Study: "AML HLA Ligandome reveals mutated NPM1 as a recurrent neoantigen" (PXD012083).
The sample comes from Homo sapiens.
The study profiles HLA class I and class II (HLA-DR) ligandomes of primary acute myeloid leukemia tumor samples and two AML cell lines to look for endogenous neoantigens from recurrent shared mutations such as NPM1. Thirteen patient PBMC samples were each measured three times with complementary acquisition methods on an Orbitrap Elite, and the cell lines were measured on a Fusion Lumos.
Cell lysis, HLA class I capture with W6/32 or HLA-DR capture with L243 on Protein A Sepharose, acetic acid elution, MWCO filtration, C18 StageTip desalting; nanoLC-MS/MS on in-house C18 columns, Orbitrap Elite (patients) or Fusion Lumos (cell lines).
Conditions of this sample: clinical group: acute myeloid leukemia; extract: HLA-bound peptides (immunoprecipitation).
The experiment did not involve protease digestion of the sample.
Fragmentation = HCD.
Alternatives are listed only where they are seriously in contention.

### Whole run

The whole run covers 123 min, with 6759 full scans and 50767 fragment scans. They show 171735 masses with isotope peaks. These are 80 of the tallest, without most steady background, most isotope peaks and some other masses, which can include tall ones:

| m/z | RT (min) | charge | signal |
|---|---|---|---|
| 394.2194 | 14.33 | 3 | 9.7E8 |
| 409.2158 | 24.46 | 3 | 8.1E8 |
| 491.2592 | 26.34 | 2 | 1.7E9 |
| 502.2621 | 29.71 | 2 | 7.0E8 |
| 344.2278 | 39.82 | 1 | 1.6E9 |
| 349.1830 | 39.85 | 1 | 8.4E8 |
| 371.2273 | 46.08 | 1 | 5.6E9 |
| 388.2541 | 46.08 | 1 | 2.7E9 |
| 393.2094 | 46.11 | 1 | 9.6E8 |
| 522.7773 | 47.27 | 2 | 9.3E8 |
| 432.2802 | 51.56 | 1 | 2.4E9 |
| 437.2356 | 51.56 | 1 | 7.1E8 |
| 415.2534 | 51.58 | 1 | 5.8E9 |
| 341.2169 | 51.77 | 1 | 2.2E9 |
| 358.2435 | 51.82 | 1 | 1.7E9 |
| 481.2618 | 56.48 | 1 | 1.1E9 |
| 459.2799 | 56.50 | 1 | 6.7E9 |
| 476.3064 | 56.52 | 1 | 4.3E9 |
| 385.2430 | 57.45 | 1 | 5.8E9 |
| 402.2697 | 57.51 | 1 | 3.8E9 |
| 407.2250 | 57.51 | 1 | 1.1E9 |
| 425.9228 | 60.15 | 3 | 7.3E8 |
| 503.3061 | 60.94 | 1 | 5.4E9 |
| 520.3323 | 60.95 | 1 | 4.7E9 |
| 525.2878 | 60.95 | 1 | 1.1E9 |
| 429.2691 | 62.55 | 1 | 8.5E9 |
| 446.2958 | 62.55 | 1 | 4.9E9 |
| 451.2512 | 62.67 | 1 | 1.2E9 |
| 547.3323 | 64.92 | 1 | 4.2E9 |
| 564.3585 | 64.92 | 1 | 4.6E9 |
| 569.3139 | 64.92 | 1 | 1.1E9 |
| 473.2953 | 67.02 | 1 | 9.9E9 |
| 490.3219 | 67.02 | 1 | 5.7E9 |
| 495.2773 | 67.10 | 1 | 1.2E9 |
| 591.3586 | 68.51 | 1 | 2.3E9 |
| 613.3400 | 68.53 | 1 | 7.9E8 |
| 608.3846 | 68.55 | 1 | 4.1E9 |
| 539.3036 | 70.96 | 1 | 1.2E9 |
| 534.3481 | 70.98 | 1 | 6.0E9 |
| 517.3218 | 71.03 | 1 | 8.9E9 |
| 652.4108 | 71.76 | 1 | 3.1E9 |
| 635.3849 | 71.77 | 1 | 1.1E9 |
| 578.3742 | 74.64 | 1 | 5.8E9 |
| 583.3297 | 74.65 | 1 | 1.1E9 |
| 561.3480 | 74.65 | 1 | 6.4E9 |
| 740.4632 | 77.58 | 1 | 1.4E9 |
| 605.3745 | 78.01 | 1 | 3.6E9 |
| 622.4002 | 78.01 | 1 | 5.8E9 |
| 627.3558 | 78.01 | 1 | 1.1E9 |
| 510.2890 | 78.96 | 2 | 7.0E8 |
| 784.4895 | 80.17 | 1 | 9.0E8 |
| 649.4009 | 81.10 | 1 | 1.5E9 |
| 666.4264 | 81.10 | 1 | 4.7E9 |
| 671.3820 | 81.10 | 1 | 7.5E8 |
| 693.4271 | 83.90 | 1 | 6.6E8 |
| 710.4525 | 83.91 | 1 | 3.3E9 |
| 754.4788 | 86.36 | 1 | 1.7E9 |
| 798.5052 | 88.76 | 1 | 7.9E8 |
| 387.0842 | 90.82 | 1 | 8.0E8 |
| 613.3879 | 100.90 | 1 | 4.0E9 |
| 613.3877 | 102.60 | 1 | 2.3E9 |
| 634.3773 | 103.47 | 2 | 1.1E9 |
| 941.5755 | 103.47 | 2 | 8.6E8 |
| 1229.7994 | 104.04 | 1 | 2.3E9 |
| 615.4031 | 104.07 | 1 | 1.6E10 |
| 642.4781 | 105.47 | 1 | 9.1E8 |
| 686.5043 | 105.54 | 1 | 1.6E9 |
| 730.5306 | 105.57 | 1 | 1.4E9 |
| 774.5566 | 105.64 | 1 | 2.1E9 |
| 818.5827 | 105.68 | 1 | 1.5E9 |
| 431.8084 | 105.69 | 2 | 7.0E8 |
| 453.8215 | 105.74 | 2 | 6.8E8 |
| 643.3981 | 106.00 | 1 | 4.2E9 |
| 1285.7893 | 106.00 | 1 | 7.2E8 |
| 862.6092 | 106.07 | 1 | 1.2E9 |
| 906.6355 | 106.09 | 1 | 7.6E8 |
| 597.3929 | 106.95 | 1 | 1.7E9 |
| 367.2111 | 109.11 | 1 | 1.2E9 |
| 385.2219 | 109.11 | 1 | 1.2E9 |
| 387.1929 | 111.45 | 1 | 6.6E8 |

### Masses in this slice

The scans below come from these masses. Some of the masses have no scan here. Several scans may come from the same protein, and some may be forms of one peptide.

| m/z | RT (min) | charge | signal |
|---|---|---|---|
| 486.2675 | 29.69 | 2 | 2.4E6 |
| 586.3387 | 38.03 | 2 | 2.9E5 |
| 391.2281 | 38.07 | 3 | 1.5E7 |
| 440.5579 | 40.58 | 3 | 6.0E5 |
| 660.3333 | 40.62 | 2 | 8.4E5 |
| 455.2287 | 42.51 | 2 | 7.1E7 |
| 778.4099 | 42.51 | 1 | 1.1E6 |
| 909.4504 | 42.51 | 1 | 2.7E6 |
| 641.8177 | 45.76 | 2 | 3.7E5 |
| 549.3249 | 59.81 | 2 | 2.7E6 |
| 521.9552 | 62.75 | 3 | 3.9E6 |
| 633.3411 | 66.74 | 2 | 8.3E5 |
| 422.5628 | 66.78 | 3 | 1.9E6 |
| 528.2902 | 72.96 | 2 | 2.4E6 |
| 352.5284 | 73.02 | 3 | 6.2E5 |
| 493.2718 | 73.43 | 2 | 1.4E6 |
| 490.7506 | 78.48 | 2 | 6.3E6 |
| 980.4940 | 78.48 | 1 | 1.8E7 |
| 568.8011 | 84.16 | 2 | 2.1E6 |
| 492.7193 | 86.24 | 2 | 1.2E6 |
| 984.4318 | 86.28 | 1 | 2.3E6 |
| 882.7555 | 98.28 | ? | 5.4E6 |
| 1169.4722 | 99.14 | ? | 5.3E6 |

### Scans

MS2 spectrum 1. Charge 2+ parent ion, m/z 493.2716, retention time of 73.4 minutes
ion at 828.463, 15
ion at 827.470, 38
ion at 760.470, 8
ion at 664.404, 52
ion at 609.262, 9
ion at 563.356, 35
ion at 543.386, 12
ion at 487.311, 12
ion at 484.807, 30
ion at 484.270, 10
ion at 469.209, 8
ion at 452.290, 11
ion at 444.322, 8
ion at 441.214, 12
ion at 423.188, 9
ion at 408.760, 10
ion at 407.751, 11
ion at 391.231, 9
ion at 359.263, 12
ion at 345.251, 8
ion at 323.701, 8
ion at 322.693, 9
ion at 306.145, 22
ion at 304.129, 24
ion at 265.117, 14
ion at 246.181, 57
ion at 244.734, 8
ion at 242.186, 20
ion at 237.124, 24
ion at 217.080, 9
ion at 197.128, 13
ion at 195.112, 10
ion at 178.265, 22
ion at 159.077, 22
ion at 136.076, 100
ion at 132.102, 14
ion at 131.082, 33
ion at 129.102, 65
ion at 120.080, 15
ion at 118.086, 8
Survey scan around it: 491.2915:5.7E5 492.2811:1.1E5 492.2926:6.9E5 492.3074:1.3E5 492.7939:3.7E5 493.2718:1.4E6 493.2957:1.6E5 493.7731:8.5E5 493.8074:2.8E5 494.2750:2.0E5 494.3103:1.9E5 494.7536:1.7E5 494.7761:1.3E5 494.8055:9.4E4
Best match: GTYTGFIKV
ID confidence: 99%
Next best: none in contention
Source protein: Ras association domain-containing protein 5 (RASSF5, Q8WWW0)
Peaks accounted for:
118.086  y1
120.080  Imm-F
131.082  a2
136.076  Imm-Y
159.077  b2
237.124  internal-TY-CO
242.186  internal-IK
246.181  y2
265.117  internal-TY
304.129  b3-H2O
306.145  internal-TGF
323.701  y6-H2O++
359.263  y3
423.188  b4
469.209  internal-YTGF
484.270  parent-H2O++
563.356  y5
609.262  b6-H2O
664.404  y6
827.470  y7

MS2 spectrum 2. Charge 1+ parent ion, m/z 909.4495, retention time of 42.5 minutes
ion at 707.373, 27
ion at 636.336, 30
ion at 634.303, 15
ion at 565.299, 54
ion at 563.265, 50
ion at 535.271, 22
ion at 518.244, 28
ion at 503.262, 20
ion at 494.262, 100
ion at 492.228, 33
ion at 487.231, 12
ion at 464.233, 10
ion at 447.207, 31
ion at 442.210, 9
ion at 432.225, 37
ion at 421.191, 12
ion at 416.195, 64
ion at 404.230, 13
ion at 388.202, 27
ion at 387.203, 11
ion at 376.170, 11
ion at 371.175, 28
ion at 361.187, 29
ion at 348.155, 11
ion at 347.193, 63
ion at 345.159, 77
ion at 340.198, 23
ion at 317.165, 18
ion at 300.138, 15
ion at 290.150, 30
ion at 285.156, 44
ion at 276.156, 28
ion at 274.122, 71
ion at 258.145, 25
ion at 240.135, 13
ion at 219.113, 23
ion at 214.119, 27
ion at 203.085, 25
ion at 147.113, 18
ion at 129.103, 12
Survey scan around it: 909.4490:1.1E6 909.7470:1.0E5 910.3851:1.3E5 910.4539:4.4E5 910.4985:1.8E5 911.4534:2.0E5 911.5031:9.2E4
Best match: MAAAAFAEK
ID confidence: 99%
Next best: none in contention
Source protein: PRELI domain containing protein 3B (PRELID3B, Q9Y3B1)
Peaks accounted for:
129.103  y1-H2O
147.113  y1
203.085  b2
214.119  internal-AAA
219.113  internal-AF
258.145  y2-H2O
274.122  b3
276.156  y2
285.156  internal-AAAA
290.150  internal-AAF
317.165  a4
345.159  b4
347.193  y3
348.155  internal-FAE
361.187  internal-AAAF
388.202  a5
416.195  b5
494.262  y4
535.271  a6
563.265  b6
565.299  y5
634.303  b7
636.336  y6
707.373  y7

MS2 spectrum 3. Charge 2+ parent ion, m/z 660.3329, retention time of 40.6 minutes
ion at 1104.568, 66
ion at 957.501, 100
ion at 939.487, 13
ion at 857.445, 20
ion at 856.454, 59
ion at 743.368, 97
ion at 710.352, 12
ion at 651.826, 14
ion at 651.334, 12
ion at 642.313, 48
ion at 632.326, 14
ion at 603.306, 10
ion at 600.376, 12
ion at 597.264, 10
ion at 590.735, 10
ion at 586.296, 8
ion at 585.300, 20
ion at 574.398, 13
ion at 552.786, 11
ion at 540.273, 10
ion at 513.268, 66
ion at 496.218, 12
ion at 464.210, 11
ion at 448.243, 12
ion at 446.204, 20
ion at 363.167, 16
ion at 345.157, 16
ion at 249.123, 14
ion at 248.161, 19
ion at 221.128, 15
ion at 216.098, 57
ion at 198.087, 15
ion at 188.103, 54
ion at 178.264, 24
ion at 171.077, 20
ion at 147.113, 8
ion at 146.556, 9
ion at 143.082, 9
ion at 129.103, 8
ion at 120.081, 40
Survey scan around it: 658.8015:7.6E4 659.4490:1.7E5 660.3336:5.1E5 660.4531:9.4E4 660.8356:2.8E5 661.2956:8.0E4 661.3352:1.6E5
Best match: NTFTITGHAETK
ID confidence: 99%
Next best: none in contention
Source protein: Transcription factor BTF3 (BTF3, P20290)
Peaks accounted for:
120.081  Imm-F
129.103  y1-H2O
147.113  y1
188.103  a2
198.087  b2-H2O
216.098  b2
221.128  internal-TF-CO
248.161  y2
249.123  internal-TF
345.157  b3-H2O
363.167  b3
446.204  b4-H2O
448.243  y4
464.210  b4
552.786  y10++
585.300  y5
603.306  y11++
651.334  parent-H2O++
651.826  parent-NH3++
743.368  y7
856.454  y8
939.487  y9-H2O
957.501  y9
1104.568  y10

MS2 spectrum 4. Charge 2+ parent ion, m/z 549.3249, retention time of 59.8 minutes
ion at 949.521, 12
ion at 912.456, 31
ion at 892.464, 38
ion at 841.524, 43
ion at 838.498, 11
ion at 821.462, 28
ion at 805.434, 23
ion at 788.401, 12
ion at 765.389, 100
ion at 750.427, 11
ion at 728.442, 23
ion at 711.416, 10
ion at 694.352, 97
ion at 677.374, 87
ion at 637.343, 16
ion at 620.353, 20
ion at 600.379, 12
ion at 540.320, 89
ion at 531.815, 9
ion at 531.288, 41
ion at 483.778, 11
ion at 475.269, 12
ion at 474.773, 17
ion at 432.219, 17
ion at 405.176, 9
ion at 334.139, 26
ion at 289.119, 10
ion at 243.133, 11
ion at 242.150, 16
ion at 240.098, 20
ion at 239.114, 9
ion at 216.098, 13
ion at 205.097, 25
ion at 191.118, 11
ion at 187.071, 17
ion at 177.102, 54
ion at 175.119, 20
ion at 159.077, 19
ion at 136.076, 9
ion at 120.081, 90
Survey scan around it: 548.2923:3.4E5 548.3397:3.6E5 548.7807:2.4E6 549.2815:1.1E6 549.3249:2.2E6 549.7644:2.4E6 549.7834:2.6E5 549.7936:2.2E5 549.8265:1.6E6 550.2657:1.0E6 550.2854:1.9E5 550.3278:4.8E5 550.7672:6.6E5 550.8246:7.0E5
Best match: QQLQRIAQL
ID confidence: 99%
Next best: none in contention
Source protein: Mediator of RNA polymerase II transcription subunit 15 (MED15, Q96RN5)
Peaks accounted for:
239.114  b2-H2O
240.098  b2-NH3
242.150  y2-H2O
243.133  y2-NH3
474.773  b8-H2O++
475.269  b8-NH3++
483.778  b8++
540.320  parent-H2O++
600.379  y5
637.343  b5-NH3
711.416  y6-NH3
728.442  y6
750.427  b6-NH3
821.462  b7-NH3
841.524  y7
949.521  b8-NH3

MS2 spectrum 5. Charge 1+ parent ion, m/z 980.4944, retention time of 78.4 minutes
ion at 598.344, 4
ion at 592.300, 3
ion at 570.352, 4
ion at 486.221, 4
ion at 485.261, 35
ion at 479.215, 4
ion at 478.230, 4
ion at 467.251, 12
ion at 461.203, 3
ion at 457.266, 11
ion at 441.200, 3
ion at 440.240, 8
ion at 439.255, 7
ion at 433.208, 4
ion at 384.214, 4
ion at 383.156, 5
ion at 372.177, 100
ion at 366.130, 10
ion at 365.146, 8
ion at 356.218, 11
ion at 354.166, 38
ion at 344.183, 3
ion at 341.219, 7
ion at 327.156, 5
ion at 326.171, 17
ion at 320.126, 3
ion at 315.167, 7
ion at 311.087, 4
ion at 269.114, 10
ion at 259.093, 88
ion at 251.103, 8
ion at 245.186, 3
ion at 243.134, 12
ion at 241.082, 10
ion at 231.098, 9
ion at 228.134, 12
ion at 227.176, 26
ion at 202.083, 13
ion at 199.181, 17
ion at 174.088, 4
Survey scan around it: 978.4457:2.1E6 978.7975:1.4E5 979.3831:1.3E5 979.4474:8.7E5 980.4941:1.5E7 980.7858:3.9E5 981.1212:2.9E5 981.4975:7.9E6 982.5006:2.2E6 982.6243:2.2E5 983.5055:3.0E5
Best match: EEILLNSY
ID confidence: 99%
Next best: none in contention
Source protein: DNA polymerase alpha subunit B (POLA2, Q14181)
Peaks accounted for:
174.088  internal-NS-CO
199.181  internal-IL-CO
202.083  internal-NS
227.176  internal-IL
228.134  internal-LN
231.098  a2
243.134  internal-EI
251.103  y2-H2O
259.093  b2
269.114  y2
315.167  internal-LNS
341.219  internal-LLN
344.183  a3
356.218  internal-EIL
365.146  y3-H2O
372.177  b3
383.156  y3
457.266  a4
467.251  b4-H2O
478.230  y4-H2O
479.215  y4-NH3
485.261  b4
570.352  a5
592.300  y5-NH3
598.344  b5

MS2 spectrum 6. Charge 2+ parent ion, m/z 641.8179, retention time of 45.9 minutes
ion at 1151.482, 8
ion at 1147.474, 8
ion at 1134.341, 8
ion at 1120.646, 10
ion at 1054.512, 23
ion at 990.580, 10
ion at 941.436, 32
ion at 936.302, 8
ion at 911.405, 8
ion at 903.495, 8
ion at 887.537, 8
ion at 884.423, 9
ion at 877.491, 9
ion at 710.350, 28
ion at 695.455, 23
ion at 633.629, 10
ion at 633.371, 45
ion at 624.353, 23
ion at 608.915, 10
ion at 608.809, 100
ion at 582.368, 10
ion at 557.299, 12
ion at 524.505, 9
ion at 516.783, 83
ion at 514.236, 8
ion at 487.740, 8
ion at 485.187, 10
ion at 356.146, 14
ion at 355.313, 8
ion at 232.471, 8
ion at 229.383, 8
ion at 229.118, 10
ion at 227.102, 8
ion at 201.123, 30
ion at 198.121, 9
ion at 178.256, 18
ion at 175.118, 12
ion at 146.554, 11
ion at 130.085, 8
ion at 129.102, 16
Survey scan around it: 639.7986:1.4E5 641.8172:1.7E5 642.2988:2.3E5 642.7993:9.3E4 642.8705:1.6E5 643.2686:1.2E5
Best match: EVLGSSPYTSSR
ID confidence: 90%
Next best: none in contention
Source protein: Proline-, glutamic acid- and leucine-rich protein 1 (PELP1, Q8IZL8)
Peaks accounted for:
175.118  y1
201.123  a2
229.118  b2
710.350  y6
884.423  y8
941.436  y9
1054.512  y10

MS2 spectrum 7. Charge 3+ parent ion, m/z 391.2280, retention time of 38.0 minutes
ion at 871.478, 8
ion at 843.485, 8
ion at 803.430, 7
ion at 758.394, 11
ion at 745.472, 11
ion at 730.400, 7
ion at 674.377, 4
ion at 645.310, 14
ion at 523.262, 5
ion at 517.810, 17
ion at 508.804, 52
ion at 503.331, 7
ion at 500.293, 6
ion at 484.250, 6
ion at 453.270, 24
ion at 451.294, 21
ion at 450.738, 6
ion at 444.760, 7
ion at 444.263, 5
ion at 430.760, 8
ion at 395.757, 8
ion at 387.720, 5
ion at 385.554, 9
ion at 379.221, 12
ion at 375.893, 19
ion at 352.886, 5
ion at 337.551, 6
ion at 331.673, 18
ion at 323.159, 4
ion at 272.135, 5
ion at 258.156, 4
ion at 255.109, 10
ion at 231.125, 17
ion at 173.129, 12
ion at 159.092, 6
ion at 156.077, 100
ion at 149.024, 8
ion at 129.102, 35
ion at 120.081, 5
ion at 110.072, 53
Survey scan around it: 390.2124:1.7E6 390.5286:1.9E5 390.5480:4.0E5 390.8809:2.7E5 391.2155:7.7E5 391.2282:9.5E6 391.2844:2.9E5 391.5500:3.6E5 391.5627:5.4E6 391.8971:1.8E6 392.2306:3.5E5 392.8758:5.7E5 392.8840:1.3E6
Best match: DRFSRILKH
ID confidence: 98%
Next best: none in contention
Source protein: DNA polymerase alpha subunit B (POLA2, Q14181)
Peaks accounted for:
110.072  Imm-H
120.081  Imm-F
156.077  y1
255.109  b2-NH3
272.135  b2
323.159  b5-NH3++
331.673  b5++
352.886  y8+++
385.554  parent-NH3+++
444.760  b7++
500.293  b8-NH3++
508.804  b8++
645.310  b5-NH3
758.394  b6-NH3
871.478  b7-NH3

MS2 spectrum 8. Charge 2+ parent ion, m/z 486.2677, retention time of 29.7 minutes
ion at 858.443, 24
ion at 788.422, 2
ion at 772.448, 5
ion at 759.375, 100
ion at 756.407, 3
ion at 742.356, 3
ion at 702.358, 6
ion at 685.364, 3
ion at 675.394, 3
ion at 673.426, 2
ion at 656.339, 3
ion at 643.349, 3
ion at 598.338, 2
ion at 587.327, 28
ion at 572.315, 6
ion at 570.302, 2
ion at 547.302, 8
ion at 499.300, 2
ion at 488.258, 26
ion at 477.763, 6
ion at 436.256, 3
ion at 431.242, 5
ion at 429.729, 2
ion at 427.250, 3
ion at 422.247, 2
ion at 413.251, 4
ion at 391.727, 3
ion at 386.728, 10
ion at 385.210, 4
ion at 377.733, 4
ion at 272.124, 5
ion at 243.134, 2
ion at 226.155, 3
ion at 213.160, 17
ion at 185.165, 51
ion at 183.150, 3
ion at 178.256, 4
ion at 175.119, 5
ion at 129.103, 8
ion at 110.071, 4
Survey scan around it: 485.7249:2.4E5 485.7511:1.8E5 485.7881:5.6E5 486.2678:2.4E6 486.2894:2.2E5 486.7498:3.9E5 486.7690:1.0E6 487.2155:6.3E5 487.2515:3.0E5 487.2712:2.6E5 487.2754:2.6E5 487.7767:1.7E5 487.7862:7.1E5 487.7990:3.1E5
Best match: IVGDVGGAQR
ID confidence: 99%
Next best: none in contention
Source protein: Phospholysine phosphohistidine inorganic pyrophosphate phosphatase (LHPP, Q9H008)
Peaks accounted for:
175.119  y1
185.165  a2
213.160  b2
272.124  internal-VGD
385.210  b4
429.729  y9++
431.242  y4
488.258  y5
570.302  y6-NH3
587.327  y6
702.358  y7
742.356  y8-NH3
759.375  y8
858.443  y9

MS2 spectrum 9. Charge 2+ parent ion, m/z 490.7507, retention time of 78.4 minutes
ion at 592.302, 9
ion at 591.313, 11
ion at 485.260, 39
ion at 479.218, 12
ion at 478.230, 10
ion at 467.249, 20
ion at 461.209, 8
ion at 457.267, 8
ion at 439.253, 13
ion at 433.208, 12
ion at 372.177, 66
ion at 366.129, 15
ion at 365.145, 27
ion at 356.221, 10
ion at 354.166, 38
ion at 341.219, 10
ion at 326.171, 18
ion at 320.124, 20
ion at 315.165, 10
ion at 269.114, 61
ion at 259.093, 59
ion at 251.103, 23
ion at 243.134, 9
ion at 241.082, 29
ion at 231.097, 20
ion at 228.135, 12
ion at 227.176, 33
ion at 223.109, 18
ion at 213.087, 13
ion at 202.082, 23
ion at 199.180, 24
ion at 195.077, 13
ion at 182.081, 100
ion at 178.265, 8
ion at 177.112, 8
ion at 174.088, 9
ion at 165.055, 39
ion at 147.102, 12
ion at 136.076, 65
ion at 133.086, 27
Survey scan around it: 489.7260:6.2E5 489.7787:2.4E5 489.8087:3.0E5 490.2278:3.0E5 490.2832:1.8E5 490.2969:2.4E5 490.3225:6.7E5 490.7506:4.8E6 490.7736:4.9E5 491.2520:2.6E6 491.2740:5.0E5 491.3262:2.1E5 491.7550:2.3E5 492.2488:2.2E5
Same neutral mass as scan 5, at another charge and at about the same time. Shared peaks include that scan's b2, b3, b4 and y2.
Best match: EEILLNSY
ID confidence: 99%
Next best: none in contention
Source protein: DNA polymerase alpha subunit B (POLA2, Q14181)
Peaks accounted for:
136.076  Imm-Y
174.088  internal-NS-CO
182.081  y1
199.180  internal-IL-CO
202.082  internal-NS
227.176  internal-IL
228.135  internal-LN
231.097  a2
241.082  b2-H2O
243.134  internal-EI
251.103  y2-H2O
259.093  b2
269.114  y2
315.165  internal-LNS
341.219  internal-LLN
354.166  b3-H2O
356.221  internal-EIL
365.145  y3-H2O
366.129  y3-NH3
372.177  b3
457.267  a4
467.249  b4-H2O
478.230  y4-H2O
479.218  y4-NH3
485.260  b4
591.313  y5-H2O
592.302  y5-NH3

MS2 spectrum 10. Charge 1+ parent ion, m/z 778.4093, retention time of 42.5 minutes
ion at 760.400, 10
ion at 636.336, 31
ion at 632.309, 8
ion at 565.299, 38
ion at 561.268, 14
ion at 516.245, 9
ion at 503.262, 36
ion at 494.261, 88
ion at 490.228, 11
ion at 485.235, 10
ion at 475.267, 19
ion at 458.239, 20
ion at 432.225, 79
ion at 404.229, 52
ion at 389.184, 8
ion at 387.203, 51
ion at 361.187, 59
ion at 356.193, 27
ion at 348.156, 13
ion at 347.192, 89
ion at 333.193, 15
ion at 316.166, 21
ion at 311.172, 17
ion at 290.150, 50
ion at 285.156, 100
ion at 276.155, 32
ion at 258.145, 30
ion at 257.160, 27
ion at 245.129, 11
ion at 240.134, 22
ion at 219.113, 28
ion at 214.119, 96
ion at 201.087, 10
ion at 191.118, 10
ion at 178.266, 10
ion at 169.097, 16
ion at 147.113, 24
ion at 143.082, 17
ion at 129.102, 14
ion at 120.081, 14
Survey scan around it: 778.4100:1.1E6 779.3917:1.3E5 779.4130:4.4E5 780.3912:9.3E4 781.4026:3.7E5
Against scan 2, the neutral mass is about 131.04 Da lighter. Recurring here: scan 2's y1, y2, y3, y4, y5 and y6. Shifted by that mass: that scan's b3 to 143.082 (b2 here), b4 to 214.119 (b3 here), b5 to 285.156 (b4 here), b6 to 432.225 (b5 here), b7 to 503.262 (b6 here).
Best match: AAAAFAEK
ID confidence: 99%
Next best: none in contention
Source protein: PRELI domain containing protein 3B (PRELID3B, Q9Y3B1)
Peaks accounted for:
120.081  Imm-F
129.102  y1-H2O
143.082  b2
147.113  y1
191.118  internal-AF-CO
201.087  internal-AE
214.119  b3
219.113  internal-AF
257.160  a4
258.145  y2-H2O
276.155  y2
285.156  b4
290.150  internal-AAF
347.192  y3
348.156  internal-FAE
361.187  internal-AAAF
404.229  a5
432.225  b5
475.267  a6
494.261  y4
503.262  b6
565.299  y5
632.309  b7
636.336  y6
760.400  parent-H2O

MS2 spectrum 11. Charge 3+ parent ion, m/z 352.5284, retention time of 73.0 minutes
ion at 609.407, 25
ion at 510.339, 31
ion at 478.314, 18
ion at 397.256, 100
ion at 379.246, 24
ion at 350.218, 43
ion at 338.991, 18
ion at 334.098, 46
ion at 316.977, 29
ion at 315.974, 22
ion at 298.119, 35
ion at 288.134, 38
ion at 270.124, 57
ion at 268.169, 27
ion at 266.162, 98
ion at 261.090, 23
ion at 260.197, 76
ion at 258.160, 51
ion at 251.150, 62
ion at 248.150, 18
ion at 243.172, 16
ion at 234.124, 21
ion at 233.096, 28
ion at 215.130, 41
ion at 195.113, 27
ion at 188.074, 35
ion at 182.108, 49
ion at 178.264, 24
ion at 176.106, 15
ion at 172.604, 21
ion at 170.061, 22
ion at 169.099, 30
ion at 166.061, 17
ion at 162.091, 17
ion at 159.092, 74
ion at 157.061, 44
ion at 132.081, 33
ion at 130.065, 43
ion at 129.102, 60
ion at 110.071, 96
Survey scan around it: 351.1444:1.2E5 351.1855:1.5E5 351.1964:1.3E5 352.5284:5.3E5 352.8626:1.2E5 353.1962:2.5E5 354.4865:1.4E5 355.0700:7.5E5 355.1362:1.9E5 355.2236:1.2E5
Best match: MEWVIHKL
ID confidence: 99%
Next best: none in contention
Source protein: PRELI domain containing protein 3B (PRELID3B, Q9Y3B1)
Peaks accounted for:
110.071  Imm-H
159.092  Imm-W
233.096  a2
243.172  y2-NH3
260.197  y2
261.090  b2
350.218  internal-VIH
379.246  y3-H2O
397.256  y3
478.314  internal-VIHK
510.339  y4
609.407  y5

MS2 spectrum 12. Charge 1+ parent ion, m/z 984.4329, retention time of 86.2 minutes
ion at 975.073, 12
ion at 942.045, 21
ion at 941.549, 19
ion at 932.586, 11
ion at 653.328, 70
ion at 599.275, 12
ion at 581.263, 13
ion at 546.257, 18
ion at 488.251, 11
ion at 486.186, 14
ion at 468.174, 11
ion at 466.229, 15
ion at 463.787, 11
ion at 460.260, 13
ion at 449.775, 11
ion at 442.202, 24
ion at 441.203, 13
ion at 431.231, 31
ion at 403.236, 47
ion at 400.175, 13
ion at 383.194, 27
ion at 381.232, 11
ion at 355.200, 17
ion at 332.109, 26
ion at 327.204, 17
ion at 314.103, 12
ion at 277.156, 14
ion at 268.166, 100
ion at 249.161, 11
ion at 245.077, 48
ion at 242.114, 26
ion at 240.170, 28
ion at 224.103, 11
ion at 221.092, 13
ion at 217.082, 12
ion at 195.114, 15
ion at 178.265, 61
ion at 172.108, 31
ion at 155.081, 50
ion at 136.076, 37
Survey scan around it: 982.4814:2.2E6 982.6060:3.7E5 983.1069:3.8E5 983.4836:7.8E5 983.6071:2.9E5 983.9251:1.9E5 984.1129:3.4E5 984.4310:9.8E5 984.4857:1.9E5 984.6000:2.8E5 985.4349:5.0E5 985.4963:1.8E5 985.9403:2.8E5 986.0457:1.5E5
Best match: DESPGLYGF
ID confidence: 95%
Next best: none in contention
Source protein: Active breakpoint cluster region-related protein (ABR, Q12979) (or a close relative)
Peaks accounted for:
136.076  Imm-Y
217.082  a2
224.103  internal-SPG-H2O
242.114  internal-SPG
245.077  b2
268.166  internal-PGL
332.109  b3
355.200  internal-SPGL
431.231  internal-PGLY
468.174  b5-H2O
486.186  b5
488.251  internal-PGLYG
581.263  b6-H2O
599.275  b6
653.328  y6

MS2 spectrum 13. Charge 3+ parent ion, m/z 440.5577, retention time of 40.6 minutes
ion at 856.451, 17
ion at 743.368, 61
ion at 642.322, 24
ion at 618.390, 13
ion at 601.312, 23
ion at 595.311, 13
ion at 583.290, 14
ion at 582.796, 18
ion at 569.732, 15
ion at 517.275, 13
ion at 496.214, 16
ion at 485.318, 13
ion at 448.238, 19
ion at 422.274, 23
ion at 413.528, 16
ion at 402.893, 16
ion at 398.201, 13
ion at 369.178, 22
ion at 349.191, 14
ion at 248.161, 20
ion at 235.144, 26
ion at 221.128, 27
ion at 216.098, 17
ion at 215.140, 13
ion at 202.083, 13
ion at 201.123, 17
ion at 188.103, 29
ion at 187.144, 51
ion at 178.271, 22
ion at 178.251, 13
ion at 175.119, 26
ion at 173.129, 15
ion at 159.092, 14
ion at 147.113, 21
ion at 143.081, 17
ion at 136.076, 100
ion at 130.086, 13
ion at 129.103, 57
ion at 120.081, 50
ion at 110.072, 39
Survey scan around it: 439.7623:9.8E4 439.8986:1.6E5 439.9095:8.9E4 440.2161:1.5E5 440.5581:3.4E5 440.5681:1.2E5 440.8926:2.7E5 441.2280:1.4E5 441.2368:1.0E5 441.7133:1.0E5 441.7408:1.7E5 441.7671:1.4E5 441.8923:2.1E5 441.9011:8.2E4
The same neutral mass as scan 3, at another charge and at about the same time. Recurring here: that scan's b2, y1, y2, y4, y7 and y8.
Best match: NTFTITGHAETK
ID confidence: 99%
Next best: none in contention
Source protein: Transcription factor BTF3 (BTF3, P20290)
Peaks accounted for:
110.072  Imm-H
120.081  Imm-F
129.103  y1-H2O
130.086  y1-NH3
147.113  y1
188.103  a2
216.098  b2
248.161  y2
448.238  y4
642.322  y6
743.368  y7
856.451  y8

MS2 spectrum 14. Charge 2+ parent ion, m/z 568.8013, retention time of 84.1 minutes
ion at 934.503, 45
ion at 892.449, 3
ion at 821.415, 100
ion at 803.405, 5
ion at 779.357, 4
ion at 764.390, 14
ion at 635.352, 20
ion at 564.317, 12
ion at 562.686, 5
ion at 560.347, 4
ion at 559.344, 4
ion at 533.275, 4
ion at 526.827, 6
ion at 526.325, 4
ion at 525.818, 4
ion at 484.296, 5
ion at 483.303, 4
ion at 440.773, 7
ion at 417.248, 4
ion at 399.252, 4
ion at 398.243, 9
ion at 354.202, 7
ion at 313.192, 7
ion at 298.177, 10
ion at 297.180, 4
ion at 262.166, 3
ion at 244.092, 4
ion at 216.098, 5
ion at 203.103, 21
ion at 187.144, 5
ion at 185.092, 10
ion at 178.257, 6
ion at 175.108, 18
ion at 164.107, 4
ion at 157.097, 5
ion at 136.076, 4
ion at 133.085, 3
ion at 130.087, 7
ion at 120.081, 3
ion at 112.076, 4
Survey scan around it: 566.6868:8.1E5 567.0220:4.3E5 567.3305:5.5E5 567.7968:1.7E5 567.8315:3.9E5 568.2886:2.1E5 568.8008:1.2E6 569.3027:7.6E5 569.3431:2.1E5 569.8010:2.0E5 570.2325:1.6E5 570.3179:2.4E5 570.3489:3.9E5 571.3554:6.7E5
Best match: TTIGEAFERL
ID confidence: 99%
Next best: none in contention
Source protein: E3 ubiquitin-protein ligase TRIM62 (TRIM62, Q9BVG3)
Peaks accounted for:
120.081  Imm-F
175.108  a2
185.092  b2-H2O
203.103  b2
298.177  b3-H2O
417.248  y3
564.317  y4
635.352  y5
764.390  y6
803.405  y7-H2O
821.415  y7
934.503  y8

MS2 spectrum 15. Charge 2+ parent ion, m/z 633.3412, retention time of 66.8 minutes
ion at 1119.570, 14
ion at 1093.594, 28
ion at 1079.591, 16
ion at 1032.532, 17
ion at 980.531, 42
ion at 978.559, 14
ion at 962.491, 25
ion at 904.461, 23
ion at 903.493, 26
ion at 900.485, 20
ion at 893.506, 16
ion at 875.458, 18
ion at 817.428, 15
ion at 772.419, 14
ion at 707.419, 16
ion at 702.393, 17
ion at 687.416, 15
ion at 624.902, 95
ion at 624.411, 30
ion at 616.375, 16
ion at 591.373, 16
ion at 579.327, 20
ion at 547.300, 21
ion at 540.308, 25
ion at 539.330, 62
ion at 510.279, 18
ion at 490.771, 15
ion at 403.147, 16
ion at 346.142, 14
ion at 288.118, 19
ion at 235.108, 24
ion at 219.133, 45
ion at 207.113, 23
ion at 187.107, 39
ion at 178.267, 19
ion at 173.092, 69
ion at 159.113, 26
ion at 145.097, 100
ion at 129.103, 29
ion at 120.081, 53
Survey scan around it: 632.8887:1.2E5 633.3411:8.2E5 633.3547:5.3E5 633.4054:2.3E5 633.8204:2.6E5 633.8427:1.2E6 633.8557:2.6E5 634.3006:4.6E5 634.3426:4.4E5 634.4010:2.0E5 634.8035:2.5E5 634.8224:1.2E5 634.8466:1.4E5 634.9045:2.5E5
Best match: TADDKKLQFSL
ID confidence: 99%
Next best: none in contention
Source protein: Transcription factor BTF3 (BTF3, P20290)
Peaks accounted for:
120.081  Imm-F
145.097  a2
173.092  b2
219.133  y2
288.118  b3
403.147  b4
547.300  y9++
772.419  b7
900.485  b8
978.559  y8
1093.594  y9
Likely also present: FSESEASQILR (2+), giving b2 235.108, y5 616.375, y6 687.416, y8 903.493, y9 1032.532, y10 1119.570

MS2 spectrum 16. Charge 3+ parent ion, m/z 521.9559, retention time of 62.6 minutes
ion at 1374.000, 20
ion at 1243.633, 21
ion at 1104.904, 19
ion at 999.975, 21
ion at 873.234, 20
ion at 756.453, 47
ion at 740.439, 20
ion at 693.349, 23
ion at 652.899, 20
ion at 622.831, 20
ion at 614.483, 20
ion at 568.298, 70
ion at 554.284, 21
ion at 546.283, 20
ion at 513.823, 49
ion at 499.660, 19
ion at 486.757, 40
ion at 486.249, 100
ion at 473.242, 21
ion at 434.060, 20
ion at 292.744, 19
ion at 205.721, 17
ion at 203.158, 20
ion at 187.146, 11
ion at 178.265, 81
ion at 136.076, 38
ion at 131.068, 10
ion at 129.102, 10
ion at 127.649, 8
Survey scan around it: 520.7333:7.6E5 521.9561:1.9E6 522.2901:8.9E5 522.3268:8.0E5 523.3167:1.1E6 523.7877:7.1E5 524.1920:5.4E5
Best match: no confident match

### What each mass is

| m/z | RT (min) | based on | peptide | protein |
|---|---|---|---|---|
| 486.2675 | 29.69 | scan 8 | IVGDVGGAQR | LHPP |
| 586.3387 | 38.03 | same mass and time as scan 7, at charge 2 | DRFSRILKH | POLA2 |
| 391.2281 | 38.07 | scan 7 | DRFSRILKH | POLA2 |
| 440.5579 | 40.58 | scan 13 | NTFTITGHAETK | BTF3 |
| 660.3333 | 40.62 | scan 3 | NTFTITGHAETK | BTF3 |
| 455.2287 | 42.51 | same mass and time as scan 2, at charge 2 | MAAAAFAEK | PRELID3B |
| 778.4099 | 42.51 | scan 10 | AAAAFAEK | PRELID3B |
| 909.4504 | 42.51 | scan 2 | MAAAAFAEK | PRELID3B |
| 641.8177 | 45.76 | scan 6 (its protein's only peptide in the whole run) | EVLGSSPYTSSR | PELP1 (rests on one peptide) |
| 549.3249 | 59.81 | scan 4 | QQLQRIAQL | MED15 |
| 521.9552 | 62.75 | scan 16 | not assigned | - |
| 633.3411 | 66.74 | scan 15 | TADDKKLQFSL | BTF3 |
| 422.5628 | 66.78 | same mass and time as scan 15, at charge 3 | TADDKKLQFSL | BTF3 |
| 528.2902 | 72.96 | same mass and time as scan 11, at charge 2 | MEWVIHKL | PRELID3B |
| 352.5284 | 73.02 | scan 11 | MEWVIHKL | PRELID3B |
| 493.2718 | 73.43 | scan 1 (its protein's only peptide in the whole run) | GTYTGFIKV | RASSF5 (rests on one peptide) |
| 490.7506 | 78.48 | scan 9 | EEILLNSY | POLA2 |
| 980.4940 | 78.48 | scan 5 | EEILLNSY | POLA2 |
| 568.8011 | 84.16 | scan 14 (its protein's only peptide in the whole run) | TTIGEAFERL | TRIM62 (rests on one peptide) |
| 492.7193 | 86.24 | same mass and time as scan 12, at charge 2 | DESPGLYGF | ABR (or a close relative) |
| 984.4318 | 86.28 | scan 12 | DESPGLYGF | ABR (or a close relative) |
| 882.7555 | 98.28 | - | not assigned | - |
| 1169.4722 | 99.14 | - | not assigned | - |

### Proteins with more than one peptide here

- Scans 2, 10 and 11: 3 peptides of PRELI domain containing protein 3B (PRELID3B, Q9Y3B1). These scans cover residues 160-167 and 186-194 of its 194 residues.
- Scans 3, 13 and 15: 2 peptides of Transcription factor BTF3 (BTF3, P20290). These scans cover residues 82-92 and 130-141 of its 206 residues.
- Scans 5, 7 and 9: 2 peptides of DNA polymerase alpha subunit B (POLA2, Q14181). These scans cover residues 106-113 and 493-501 of its 598 residues.